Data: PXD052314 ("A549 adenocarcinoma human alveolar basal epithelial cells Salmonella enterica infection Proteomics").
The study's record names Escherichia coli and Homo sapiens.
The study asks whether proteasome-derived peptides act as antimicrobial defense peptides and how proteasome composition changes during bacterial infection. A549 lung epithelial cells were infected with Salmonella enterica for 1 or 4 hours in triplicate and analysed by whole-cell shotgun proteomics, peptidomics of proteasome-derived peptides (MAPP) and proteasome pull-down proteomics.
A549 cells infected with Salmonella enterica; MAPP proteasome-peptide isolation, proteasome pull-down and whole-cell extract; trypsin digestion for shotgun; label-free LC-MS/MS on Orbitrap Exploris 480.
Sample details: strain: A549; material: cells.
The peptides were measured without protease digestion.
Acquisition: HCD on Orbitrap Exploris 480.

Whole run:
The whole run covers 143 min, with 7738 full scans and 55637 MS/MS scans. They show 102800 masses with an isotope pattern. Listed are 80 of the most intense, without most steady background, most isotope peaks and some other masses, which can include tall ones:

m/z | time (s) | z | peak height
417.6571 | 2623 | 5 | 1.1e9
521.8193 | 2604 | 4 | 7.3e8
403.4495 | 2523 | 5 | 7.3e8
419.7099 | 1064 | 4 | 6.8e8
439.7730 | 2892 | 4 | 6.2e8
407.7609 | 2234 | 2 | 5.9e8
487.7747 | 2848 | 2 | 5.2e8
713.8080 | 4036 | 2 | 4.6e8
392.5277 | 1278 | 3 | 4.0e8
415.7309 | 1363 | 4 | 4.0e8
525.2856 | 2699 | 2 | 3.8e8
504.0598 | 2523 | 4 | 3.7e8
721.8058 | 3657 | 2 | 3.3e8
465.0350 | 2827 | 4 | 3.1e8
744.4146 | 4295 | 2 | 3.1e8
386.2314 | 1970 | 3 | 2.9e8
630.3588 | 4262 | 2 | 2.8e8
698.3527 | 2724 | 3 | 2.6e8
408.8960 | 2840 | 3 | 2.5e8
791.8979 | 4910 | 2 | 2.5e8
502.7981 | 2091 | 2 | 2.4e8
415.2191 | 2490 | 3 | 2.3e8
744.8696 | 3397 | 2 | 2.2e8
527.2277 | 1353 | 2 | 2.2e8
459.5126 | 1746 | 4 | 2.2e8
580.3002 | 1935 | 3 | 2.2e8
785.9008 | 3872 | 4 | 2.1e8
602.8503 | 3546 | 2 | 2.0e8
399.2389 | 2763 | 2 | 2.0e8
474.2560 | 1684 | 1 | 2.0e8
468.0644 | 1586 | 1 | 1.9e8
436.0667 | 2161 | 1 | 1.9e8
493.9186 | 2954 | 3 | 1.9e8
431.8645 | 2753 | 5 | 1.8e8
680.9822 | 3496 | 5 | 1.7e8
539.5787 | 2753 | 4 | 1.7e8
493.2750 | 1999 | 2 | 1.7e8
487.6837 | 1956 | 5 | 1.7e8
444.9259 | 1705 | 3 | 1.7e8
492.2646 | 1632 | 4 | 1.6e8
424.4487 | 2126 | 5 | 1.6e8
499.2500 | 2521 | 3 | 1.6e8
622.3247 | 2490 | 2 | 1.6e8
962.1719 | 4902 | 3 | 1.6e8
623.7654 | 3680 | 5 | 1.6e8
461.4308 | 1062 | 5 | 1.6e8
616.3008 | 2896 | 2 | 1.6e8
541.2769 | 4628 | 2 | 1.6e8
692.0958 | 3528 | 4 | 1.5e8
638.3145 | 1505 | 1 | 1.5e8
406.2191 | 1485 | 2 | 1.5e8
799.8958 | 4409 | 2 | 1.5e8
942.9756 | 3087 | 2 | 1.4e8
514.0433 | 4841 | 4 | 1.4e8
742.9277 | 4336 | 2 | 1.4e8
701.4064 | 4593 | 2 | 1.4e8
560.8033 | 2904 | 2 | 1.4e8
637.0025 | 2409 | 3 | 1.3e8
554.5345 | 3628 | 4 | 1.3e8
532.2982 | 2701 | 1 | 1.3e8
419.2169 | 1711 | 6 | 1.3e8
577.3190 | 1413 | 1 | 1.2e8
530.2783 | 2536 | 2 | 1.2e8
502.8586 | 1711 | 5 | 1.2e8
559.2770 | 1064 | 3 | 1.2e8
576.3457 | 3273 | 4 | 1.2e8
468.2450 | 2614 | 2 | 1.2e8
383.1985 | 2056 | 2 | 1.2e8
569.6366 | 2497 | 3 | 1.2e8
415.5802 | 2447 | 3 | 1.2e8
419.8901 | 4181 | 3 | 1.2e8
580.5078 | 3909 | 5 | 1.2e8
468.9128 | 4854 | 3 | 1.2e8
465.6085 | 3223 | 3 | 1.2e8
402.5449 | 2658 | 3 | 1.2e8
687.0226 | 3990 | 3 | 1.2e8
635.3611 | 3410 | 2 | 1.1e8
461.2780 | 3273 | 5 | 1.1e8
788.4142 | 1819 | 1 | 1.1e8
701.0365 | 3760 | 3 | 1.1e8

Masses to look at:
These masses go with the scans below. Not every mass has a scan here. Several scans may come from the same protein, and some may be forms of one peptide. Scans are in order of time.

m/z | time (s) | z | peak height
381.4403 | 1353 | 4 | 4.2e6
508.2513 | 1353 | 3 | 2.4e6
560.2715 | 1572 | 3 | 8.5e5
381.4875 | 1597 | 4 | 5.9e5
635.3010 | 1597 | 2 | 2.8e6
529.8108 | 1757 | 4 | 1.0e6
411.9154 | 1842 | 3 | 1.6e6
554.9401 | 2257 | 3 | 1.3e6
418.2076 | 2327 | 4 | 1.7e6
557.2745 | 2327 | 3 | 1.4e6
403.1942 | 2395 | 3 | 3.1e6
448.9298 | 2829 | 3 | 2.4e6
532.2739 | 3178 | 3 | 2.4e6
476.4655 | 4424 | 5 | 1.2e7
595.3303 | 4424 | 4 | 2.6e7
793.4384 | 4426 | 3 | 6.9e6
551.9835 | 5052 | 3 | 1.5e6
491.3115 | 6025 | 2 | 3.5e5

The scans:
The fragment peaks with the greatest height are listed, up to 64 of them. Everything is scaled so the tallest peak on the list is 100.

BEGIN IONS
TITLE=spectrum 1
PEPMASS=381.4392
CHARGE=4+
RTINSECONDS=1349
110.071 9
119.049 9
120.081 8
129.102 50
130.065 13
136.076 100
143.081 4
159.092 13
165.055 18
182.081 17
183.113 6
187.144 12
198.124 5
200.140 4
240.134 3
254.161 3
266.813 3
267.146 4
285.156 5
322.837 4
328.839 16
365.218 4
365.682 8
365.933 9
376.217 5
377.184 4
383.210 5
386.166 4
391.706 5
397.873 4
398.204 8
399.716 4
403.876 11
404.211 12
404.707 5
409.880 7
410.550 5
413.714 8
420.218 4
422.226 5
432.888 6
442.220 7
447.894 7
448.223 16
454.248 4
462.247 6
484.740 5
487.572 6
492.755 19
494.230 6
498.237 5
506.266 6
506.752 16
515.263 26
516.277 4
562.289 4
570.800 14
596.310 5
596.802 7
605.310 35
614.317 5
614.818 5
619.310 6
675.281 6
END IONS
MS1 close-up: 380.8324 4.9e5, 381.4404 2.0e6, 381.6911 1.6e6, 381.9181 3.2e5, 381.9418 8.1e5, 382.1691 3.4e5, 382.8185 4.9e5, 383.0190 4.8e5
Hits:
  PREDRATWKSNY (confidence 0.99)
Peak assignments:
182.081,y1
254.161,b2
383.210,b3
498.237,b4
413.714,b7++
506.752,b8++
570.800,b9++
614.317,b10++
409.880,b10+++
447.894,b11+++
494.230,y4-NH3
404.707,b7-H2O++
562.289,b9-NH3++
605.310,b10-H2O++
377.184,precursor-NH3++++
136.076,immonium Y
159.092,immonium W
614.818,b10++ 13C

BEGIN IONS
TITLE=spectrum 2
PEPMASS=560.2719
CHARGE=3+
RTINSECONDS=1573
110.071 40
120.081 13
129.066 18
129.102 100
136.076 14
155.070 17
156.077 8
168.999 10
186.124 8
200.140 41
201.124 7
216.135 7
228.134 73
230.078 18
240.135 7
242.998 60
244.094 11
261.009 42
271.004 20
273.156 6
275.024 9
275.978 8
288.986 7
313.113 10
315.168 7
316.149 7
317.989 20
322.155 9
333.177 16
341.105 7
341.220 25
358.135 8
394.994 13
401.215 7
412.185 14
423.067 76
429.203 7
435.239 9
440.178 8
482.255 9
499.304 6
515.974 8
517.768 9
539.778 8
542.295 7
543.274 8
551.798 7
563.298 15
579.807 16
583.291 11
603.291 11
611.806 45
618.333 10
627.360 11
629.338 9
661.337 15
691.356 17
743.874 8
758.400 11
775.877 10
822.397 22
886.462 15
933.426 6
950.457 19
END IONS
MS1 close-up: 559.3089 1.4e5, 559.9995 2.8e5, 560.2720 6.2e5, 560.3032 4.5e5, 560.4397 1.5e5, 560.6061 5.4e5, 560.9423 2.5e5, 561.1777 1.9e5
Hits:
  GADNVGSKQMQQIRM(ox) (confidence 0.99)
Peak assignments:
322.155,y2
435.239,y3
563.298,y4
691.356,y5
822.397,y6
950.457,y7
539.778,y8++
583.291,y9++
611.806,y10++
661.337,y11++
775.877,y13++
129.066,b2
244.094,b3
358.135,b4
627.360,y5-CH4SO
758.400,y6-CH4SO
886.462,y7-CH4SO
933.426,y7-NH3
579.807,y10-CH4SO++
603.291,y10-NH3++
629.338,y11-CH4SO++
743.874,y13-CH4SO++
341.105,b4-NH3
440.178,b5-NH3
273.156,internal GSK
401.215,internal GSKQ

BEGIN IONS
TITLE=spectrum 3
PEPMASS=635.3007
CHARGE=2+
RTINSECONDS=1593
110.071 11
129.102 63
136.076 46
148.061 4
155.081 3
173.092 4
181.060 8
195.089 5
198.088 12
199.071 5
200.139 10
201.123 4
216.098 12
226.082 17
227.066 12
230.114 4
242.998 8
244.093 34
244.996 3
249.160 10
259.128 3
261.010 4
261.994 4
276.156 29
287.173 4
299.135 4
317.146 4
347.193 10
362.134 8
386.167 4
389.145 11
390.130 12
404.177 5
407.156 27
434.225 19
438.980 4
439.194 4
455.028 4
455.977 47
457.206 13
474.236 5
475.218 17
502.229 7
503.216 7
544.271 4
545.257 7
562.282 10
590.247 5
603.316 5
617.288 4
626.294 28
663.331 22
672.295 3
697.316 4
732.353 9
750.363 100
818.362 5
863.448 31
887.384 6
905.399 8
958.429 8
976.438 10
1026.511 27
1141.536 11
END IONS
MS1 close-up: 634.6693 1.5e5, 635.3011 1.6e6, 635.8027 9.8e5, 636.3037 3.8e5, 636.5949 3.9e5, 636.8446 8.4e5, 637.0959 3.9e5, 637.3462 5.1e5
Hits:
  QDYISTQSAKE (confidence 0.99)
Peak assignments:
148.061,y1
276.156,y2
347.193,y3
434.225,y4
562.282,y5
663.331,y6
750.363,y7
863.448,y8
1026.511,y9
1141.536,y10
244.093,b2
407.156,b3
259.128,y2-NH3
544.271,y5-H2O
545.257,y5-NH3
732.353,y7-H2O
226.082,b2-H2O
227.066,b2-NH3
389.145,b3-H2O
390.130,b3-NH3
502.229,b4-H2O
503.216,b4-NH3
590.247,b5-NH3
818.362,b7-H2O
905.399,b8-H2O
976.438,b9-H2O
216.098,a2
626.294,precursor-H2O++
200.139,internal AK
201.123,internal IS
230.114,internal TQ
287.173,internal SAK
299.135,internal STQ-H2O
317.146,internal STQ
404.177,internal STQS
136.076,immonium Y

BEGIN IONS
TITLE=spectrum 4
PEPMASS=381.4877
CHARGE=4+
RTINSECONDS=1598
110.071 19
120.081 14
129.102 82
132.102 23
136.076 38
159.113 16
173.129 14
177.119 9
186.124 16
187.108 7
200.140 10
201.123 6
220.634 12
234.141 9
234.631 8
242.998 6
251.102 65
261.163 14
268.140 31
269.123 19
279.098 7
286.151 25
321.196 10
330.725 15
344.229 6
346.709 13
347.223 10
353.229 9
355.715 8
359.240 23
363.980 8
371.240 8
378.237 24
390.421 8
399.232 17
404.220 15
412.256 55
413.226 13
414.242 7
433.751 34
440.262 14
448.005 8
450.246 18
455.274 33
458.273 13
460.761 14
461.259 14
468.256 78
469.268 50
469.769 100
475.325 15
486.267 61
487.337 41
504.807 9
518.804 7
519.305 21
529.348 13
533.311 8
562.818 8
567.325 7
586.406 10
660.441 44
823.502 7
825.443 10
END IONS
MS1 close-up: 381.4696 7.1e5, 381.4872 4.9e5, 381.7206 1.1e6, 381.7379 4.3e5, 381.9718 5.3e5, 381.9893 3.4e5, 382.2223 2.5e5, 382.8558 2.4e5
Hits:
  NRRLTPQAVKIRA (confidence 0.90)
Peak assignments:
359.240,y3
487.337,y4
586.406,y5
321.196,b5++
433.751,b7++
469.268,b8++
518.804,b9++
460.761,b8-NH3++
461.259,b8-NH3++ 13C
Probable co-eluting peptide: ERLSVDYGKKSKL (4+, m/z 381.47): y1 132.102, b2 286.151, b3 399.232, y4 475.325, b4 486.267, y6 660.441, y7 823.502

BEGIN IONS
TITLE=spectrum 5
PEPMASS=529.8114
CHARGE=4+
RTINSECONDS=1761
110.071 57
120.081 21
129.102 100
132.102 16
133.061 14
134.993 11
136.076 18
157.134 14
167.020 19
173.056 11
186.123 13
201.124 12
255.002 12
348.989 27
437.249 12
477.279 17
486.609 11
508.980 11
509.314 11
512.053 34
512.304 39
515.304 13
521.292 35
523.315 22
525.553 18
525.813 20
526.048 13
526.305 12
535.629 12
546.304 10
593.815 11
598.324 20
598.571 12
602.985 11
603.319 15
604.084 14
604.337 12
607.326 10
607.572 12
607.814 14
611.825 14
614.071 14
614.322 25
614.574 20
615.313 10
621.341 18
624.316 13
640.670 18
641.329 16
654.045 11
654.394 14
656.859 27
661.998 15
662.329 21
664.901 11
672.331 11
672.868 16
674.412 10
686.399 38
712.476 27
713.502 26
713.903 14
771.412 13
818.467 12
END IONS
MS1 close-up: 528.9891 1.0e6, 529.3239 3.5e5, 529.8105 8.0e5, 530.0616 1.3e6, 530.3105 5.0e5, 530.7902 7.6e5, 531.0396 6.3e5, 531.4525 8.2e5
Hits: none found

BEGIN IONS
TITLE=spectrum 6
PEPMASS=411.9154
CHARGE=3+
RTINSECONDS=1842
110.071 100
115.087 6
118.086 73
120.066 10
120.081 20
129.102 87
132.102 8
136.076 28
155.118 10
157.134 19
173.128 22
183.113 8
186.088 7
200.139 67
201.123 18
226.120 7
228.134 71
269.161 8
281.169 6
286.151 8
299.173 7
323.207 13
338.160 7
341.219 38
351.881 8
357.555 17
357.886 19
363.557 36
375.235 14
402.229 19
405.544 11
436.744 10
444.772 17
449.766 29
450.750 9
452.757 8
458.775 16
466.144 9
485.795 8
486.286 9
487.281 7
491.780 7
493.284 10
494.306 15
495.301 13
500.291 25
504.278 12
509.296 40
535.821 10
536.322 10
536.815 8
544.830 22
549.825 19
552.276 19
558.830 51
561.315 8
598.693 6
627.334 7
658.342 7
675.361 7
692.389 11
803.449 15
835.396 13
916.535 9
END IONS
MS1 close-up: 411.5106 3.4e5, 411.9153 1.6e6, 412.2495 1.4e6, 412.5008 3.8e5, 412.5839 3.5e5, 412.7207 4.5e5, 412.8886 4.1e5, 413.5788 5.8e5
Hits:
  ERFKNKITVV (confidence 0.99)
Peak assignments:
118.086,y1
286.151,b2
561.315,b4
675.361,b5
803.449,b6
402.229,b6++
916.535,b7
458.775,b7++
509.296,b8++
558.830,b9++
449.766,b7-H2O++
500.291,b8-H2O++
549.825,b9-H2O++
120.081,immonium F

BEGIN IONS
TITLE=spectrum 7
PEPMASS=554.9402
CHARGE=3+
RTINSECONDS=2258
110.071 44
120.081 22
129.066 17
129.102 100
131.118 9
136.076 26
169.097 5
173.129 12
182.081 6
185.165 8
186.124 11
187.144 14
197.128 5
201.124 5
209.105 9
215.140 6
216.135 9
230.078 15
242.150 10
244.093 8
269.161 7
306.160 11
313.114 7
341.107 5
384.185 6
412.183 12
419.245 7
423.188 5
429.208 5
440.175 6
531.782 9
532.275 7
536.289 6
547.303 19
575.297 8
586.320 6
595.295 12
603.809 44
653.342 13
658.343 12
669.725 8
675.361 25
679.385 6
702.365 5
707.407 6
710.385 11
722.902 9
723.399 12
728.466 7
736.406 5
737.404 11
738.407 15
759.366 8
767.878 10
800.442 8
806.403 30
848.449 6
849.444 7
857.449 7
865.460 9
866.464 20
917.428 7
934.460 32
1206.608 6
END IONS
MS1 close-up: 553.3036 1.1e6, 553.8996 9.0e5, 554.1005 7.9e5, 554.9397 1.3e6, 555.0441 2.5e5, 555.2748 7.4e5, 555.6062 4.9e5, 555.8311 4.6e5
Compared with scan 2, this peptide measures about 16.00 Da lighter. The peaks in common include that scan's b2 and b3. Moved by the same mass: that scan's y2 to 306.160, y3 to 419.245, y4 to 547.303, y5 to 675.361, y6 to 806.403.
Hits:
  GADNVGSKQMQQIRM (confidence 0.99)
Peak assignments:
306.160,y2
419.245,y3
547.303,y4
675.361,y5
806.403,y6
934.460,y7
531.782,y8++
575.297,y9++
1206.608,y10
603.809,y10++
653.342,y11++
767.878,y13++
129.066,b2
244.093,b3
429.208,b9++
917.428,y7-NH3
595.295,y10-NH3++
759.366,y13-NH3++
341.107,b4-NH3
440.175,b5-NH3

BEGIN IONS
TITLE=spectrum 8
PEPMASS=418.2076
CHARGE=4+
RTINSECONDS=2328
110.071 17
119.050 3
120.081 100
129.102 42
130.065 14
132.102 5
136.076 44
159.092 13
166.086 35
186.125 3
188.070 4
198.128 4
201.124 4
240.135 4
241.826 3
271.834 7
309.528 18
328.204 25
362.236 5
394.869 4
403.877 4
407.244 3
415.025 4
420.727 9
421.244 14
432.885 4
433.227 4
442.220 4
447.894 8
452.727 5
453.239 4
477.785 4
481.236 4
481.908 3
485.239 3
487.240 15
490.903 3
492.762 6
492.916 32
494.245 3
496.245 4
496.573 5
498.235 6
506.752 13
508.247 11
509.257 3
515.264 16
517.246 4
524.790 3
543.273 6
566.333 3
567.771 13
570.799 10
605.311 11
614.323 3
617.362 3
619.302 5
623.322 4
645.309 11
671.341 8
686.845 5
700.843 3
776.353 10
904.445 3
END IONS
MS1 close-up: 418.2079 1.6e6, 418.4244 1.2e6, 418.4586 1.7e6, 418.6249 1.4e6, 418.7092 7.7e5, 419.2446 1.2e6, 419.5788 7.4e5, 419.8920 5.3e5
Relative to scan 1, this peptide measures about 147.07 Da heavier. Recurring here: that scan's b4, b8++, b9++ and b11+++.
Hits:
  PREDRATWKSNYF (confidence 0.99)
Peak assignments:
166.086,y1
498.235,b4
506.752,b8++
570.799,b9++
671.341,b11++
447.894,b11+++
605.311,b10-H2O++
120.081,immonium F
136.076,immonium Y
159.092,immonium W

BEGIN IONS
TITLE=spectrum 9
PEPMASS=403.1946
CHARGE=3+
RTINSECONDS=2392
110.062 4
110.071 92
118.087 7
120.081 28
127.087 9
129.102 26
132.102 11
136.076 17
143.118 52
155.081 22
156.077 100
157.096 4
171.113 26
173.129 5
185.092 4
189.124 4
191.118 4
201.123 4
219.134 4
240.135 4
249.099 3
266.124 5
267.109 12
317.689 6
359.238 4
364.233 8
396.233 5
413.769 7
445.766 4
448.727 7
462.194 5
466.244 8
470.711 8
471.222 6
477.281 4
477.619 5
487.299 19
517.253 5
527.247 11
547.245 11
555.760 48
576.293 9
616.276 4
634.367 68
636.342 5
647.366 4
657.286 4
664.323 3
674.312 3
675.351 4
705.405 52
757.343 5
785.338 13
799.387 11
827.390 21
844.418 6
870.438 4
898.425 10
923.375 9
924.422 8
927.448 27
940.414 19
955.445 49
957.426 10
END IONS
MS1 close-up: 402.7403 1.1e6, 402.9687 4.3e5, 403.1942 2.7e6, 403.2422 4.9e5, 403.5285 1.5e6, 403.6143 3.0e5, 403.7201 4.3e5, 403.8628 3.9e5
Hits:
  PGLSCRFYQH (confidence 0.99)
Peak assignments:
156.077,y1
940.414,y7
470.711,y7++
527.247,y8++
555.760,y9++
155.081,b2
924.422,b8
266.124,y2-H2O
267.109,y2-NH3
923.375,y7-NH3
462.194,y7-NH3++
547.245,y9-NH3++
127.087,a2
143.118,internal GL-CO
171.113,internal GL
173.129,internal LS-CO
201.123,internal LS
110.071,immonium H
120.081,immonium F
136.076,immonium Y

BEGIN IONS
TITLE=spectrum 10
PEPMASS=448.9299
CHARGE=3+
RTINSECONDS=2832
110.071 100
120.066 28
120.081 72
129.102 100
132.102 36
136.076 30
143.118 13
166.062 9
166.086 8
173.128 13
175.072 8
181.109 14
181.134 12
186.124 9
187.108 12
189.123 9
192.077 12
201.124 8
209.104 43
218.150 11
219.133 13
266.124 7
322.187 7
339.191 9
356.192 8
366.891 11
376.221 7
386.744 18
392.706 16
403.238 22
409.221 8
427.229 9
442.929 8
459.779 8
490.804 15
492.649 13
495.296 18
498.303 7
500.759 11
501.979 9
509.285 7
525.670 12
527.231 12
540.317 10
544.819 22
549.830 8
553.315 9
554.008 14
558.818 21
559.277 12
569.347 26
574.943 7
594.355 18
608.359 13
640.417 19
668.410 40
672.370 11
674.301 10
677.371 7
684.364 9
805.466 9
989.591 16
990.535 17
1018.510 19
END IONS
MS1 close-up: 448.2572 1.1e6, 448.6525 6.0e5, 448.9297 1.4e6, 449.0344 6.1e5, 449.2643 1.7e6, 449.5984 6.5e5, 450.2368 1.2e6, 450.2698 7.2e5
Hits:
  LRDLAVHIAHSL (confidence 0.99)
Peak assignments:
132.102,y1
219.133,y2
356.192,y3
427.229,y4
540.317,y5
677.371,y6
339.191,y6++
498.303,b4
569.347,b5
668.410,b6
805.466,b7
403.238,b7++
459.779,b8++
989.591,b9
495.296,b9++
201.124,y2-H2O
409.221,y4-H2O
640.417,a6
442.929,precursor-H2O+++
322.187,internal HIA
110.071,immonium H

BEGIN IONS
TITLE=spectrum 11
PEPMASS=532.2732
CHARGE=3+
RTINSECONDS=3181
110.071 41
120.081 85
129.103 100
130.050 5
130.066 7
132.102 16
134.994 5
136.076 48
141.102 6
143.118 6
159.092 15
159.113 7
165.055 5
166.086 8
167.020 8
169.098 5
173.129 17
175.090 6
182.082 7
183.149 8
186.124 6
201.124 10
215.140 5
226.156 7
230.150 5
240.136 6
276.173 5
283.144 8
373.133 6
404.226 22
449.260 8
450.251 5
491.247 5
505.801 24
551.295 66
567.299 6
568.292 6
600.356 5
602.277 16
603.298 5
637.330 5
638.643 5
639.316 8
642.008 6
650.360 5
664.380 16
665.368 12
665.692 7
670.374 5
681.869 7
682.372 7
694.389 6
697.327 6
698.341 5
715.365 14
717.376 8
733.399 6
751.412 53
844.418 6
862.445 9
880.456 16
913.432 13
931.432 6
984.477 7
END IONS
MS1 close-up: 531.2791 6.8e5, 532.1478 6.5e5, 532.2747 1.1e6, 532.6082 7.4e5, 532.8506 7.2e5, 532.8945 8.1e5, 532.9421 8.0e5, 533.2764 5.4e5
Hits:
  TKDEQLESLFQRT (confidence 0.98)
Peak assignments:
404.226,y3
551.295,y4
664.380,y5
751.412,y6
880.456,y7
230.150,b2
602.277,b5
715.365,b6
931.432,b8
733.399,y6-H2O
862.445,y7-H2O
698.341,b6-NH3
913.432,b8-H2O
373.133,internal DEQ
120.081,immonium F

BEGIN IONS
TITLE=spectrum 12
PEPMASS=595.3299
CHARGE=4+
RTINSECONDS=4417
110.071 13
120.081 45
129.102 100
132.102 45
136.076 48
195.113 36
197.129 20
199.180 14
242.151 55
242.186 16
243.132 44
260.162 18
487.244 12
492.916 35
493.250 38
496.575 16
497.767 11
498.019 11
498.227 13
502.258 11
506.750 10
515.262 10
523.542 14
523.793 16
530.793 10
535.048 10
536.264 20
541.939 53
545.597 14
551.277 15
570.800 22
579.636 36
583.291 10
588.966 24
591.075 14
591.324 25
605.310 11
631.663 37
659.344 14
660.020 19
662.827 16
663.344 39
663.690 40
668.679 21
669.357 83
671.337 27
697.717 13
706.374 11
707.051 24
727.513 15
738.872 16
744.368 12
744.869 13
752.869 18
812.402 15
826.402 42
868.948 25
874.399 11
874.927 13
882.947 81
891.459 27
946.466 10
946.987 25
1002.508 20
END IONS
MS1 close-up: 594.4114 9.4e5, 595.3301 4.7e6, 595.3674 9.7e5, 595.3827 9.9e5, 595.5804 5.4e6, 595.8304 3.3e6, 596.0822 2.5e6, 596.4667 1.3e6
Compared with scan 8, this peptide measures about 708.49 Da heavier. Shared peaks include that scan's b4, b8++, b9++ and b11++.
Hits:
  PREDRATWKSNYFLKIIQL (confidence 0.99)
Peak assignments:
132.102,y1
260.162,y2
727.513,y6
498.227,b4
826.402,b7
506.750,b8++
570.800,b9++
671.337,b11++
752.869,b12++
551.277,b13+++
882.947,b14++
588.966,b14+++
946.987,b15++
631.663,b15+++
669.357,b16+++
707.051,b17+++
242.151,y2-H2O
243.132,y2-NH3
605.310,b10-H2O++
662.827,b11-NH3++
744.368,b12-NH3++
591.075,precursor-NH3++++
242.186,internal LK
120.081,immonium F
136.076,immonium Y
591.324,precursor-NH3++++ 13C
744.869,b12-NH3++ 13C

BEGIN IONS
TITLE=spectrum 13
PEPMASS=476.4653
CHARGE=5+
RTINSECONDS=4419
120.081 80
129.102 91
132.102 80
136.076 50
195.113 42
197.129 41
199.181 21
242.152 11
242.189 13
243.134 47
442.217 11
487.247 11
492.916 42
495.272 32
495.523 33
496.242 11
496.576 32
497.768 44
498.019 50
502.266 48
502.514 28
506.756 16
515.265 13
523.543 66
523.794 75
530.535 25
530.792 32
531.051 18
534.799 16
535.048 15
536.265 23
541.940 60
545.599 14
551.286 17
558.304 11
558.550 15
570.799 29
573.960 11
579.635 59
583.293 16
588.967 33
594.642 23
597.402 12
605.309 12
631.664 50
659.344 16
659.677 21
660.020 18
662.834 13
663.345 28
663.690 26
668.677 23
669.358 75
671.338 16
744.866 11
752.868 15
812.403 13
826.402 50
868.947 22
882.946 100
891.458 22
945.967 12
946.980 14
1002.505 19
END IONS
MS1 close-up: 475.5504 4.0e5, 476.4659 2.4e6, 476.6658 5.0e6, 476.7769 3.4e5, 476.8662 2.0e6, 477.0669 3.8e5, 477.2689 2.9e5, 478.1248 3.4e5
The same neutral mass as scan 12, at another charge and at about the same time. Recurring here: scan 12's b9++, b11++, b12++, b14++, b14+++, b15+++, b16+++ and y1.
Hits:
  PREDRATWKSNYFLKIIQL (confidence 0.99)
Peak assignments:
132.102,y1
506.756,b8++
570.799,b9++
671.338,b11++
752.868,b12++
882.946,b14++
588.967,b14+++
631.664,b15+++
669.358,b16+++
242.152,y2-H2O
243.134,y2-NH3
597.402,y5-NH3
605.309,b10-H2O++
120.081,immonium F
136.076,immonium Y

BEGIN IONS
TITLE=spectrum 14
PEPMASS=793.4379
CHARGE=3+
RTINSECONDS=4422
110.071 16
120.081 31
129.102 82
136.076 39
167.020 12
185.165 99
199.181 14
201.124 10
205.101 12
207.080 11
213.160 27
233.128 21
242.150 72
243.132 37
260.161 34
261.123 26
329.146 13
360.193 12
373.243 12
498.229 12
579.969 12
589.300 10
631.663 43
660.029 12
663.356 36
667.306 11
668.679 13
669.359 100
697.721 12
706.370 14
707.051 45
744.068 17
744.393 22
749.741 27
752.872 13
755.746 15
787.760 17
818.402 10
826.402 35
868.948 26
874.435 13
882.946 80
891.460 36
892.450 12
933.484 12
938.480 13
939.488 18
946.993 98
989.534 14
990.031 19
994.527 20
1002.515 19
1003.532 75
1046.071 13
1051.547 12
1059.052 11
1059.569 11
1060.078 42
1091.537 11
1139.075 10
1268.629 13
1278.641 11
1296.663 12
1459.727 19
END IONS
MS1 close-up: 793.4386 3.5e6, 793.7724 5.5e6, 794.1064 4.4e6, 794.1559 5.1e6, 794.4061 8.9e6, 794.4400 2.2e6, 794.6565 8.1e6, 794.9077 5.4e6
The same neutral mass as scan 12, in a different charge state and at about the same time. Recurring here: scan 12's b4, b12++, b14++, b15++ and y2.
Hits:
  PREDRATWKSNYFLKIIQL (confidence 0.90)
Peak assignments:
260.161,y2
373.243,y3
498.229,b4
752.872,b12++
882.946,b14++
946.993,b15++
1003.532,b16++
1060.078,b17++
242.150,y2-H2O
243.132,y2-NH3
989.534,y16-H2O++
990.031,y16-NH3++
874.435,b14-NH3++
938.480,b15-NH3++
994.527,b16-H2O++
1051.547,b17-NH3++
787.760,precursor-NH3+++
120.081,immonium F
136.076,immonium Y

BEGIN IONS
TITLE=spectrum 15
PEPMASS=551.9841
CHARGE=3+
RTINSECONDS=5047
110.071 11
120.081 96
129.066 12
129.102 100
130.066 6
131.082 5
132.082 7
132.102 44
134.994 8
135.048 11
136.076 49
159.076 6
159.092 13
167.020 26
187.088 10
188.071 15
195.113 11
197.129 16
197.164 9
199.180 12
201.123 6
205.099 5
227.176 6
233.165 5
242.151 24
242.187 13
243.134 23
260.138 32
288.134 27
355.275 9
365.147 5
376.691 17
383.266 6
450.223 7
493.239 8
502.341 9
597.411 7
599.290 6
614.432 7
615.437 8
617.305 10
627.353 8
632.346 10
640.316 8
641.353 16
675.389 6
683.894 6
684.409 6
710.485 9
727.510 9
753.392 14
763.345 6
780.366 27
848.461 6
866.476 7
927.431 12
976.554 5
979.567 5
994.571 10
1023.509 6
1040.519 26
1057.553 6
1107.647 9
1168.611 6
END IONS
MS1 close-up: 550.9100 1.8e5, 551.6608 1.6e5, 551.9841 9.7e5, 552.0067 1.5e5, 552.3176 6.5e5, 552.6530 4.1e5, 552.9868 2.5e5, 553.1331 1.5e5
Hits:
  TWKSNYFLKIIQL (confidence 0.99)
Peak assignments:
132.102,y1
614.432,y5
727.510,y6
288.134,b2
617.305,b5
780.366,b6
927.431,b7
1040.519,b8
1168.611,b9
641.353,b10++
242.151,y2-H2O
243.134,y2-NH3
710.485,y6-NH3
675.389,y11-NH3++
599.290,b5-H2O
763.345,b6-NH3
632.346,b10-H2O++
260.138,a2
199.180,internal II-CO
227.176,internal II
242.187,internal LK
365.147,internal SNY
493.239,internal KSNY
502.341,internal FLKI
120.081,immonium F
136.076,immonium Y
159.092,immonium W

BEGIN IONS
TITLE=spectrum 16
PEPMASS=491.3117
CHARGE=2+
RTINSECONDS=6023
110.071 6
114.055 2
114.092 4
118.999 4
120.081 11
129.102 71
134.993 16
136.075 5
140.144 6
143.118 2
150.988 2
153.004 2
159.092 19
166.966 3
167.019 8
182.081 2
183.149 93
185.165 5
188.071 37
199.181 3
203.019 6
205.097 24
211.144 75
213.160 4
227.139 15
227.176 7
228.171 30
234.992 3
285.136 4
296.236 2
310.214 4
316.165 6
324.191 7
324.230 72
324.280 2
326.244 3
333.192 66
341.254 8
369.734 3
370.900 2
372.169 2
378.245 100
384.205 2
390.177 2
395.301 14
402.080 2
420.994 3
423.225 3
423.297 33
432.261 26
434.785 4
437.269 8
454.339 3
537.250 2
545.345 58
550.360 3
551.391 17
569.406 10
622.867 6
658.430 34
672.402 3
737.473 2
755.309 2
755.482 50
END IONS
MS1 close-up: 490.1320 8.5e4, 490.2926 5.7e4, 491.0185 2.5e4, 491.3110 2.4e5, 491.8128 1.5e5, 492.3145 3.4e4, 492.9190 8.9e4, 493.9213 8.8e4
Hits:
  (ac)-ALPIIVKW (confidence 0.99)
Peak assignments:
205.097,y1
333.192,y2
432.261,y3
545.345,y4
658.430,y5
755.482,y6
378.245,y6++
434.785,y7++
114.055,b1
227.139,b2
324.191,b3
550.360,b5
316.165,y2-NH3
369.734,y6-NH3++
183.149,internal LP-CO
185.165,internal IV-CO
199.181,internal II-CO
211.144,internal LP
213.160,internal IV
227.176,internal II
228.171,internal VK
324.230,internal LPI
326.244,internal IIV
341.254,internal IVK
423.297,internal PIIV
454.339,internal IIVK
551.391,internal PIIVK
159.092,immonium W

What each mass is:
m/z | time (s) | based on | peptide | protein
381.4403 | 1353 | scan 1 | PREDRATWKSNY | RPLP0 (or a close relative)
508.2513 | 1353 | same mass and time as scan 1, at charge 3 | PREDRATWKSNY | RPLP0 (or a close relative)
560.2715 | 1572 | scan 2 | GADNVGSKQMQQIRM(ox) | RPLP0 (or a close relative)
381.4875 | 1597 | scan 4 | NRRLTPQAVKIRA | EIF2S1
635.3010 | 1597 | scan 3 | QDYISTQSAKE | AARSD1
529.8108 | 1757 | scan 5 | unknown | -
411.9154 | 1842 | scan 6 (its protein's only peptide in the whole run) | ERFKNKITVV | RPL22L1 (rests on one peptide)
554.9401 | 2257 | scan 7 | GADNVGSKQMQQIRM | RPLP0 (or a close relative)
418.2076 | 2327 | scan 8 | PREDRATWKSNYF | RPLP0 (or a close relative)
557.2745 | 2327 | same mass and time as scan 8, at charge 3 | PREDRATWKSNYF | RPLP0 (or a close relative)
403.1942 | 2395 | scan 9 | PGLSCRFYQH | EIF2S1
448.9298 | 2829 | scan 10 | LRDLAVHIAHSL | AARSD1
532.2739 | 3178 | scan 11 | TKDEQLESLFQRT | EIF2S1
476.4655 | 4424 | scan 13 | PREDRATWKSNYFLKIIQL | RPLP0 (or a close relative)
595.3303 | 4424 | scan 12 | PREDRATWKSNYFLKIIQL | RPLP0 (or a close relative)
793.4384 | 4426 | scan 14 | PREDRATWKSNYFLKIIQL | RPLP0 (or a close relative)
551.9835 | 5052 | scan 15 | TWKSNYFLKIIQL | RPLP0 (or a close relative)
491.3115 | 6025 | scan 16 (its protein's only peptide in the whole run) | (ac)-ALPIIVKW | UBLCP1 (rests on one peptide)

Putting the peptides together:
- Scans 1, 2, 7, 8, 12, 13, 14 and 15: 5 peptides of Large ribosomal subunit protein uL10 (RPLP0, P05388). These scans cover residues 2-20 and 31-45 of its 317 residues. Each could also come from a close relative.
- Scans 3 and 10: 2 peptides of Alanyl-tRNA editing protein Aarsd1 (AARSD1, Q9BTE6). These scans cover residues 293-304 and 402-412 of its 412 residues.
- Scans 4, 9 and 11: 3 peptides of Eukaryotic translation initiation factor 2 subunit 1 (EIF2S1, P05198). These scans cover residues 2-11, 122-134 and 181-193 of its 315 residues.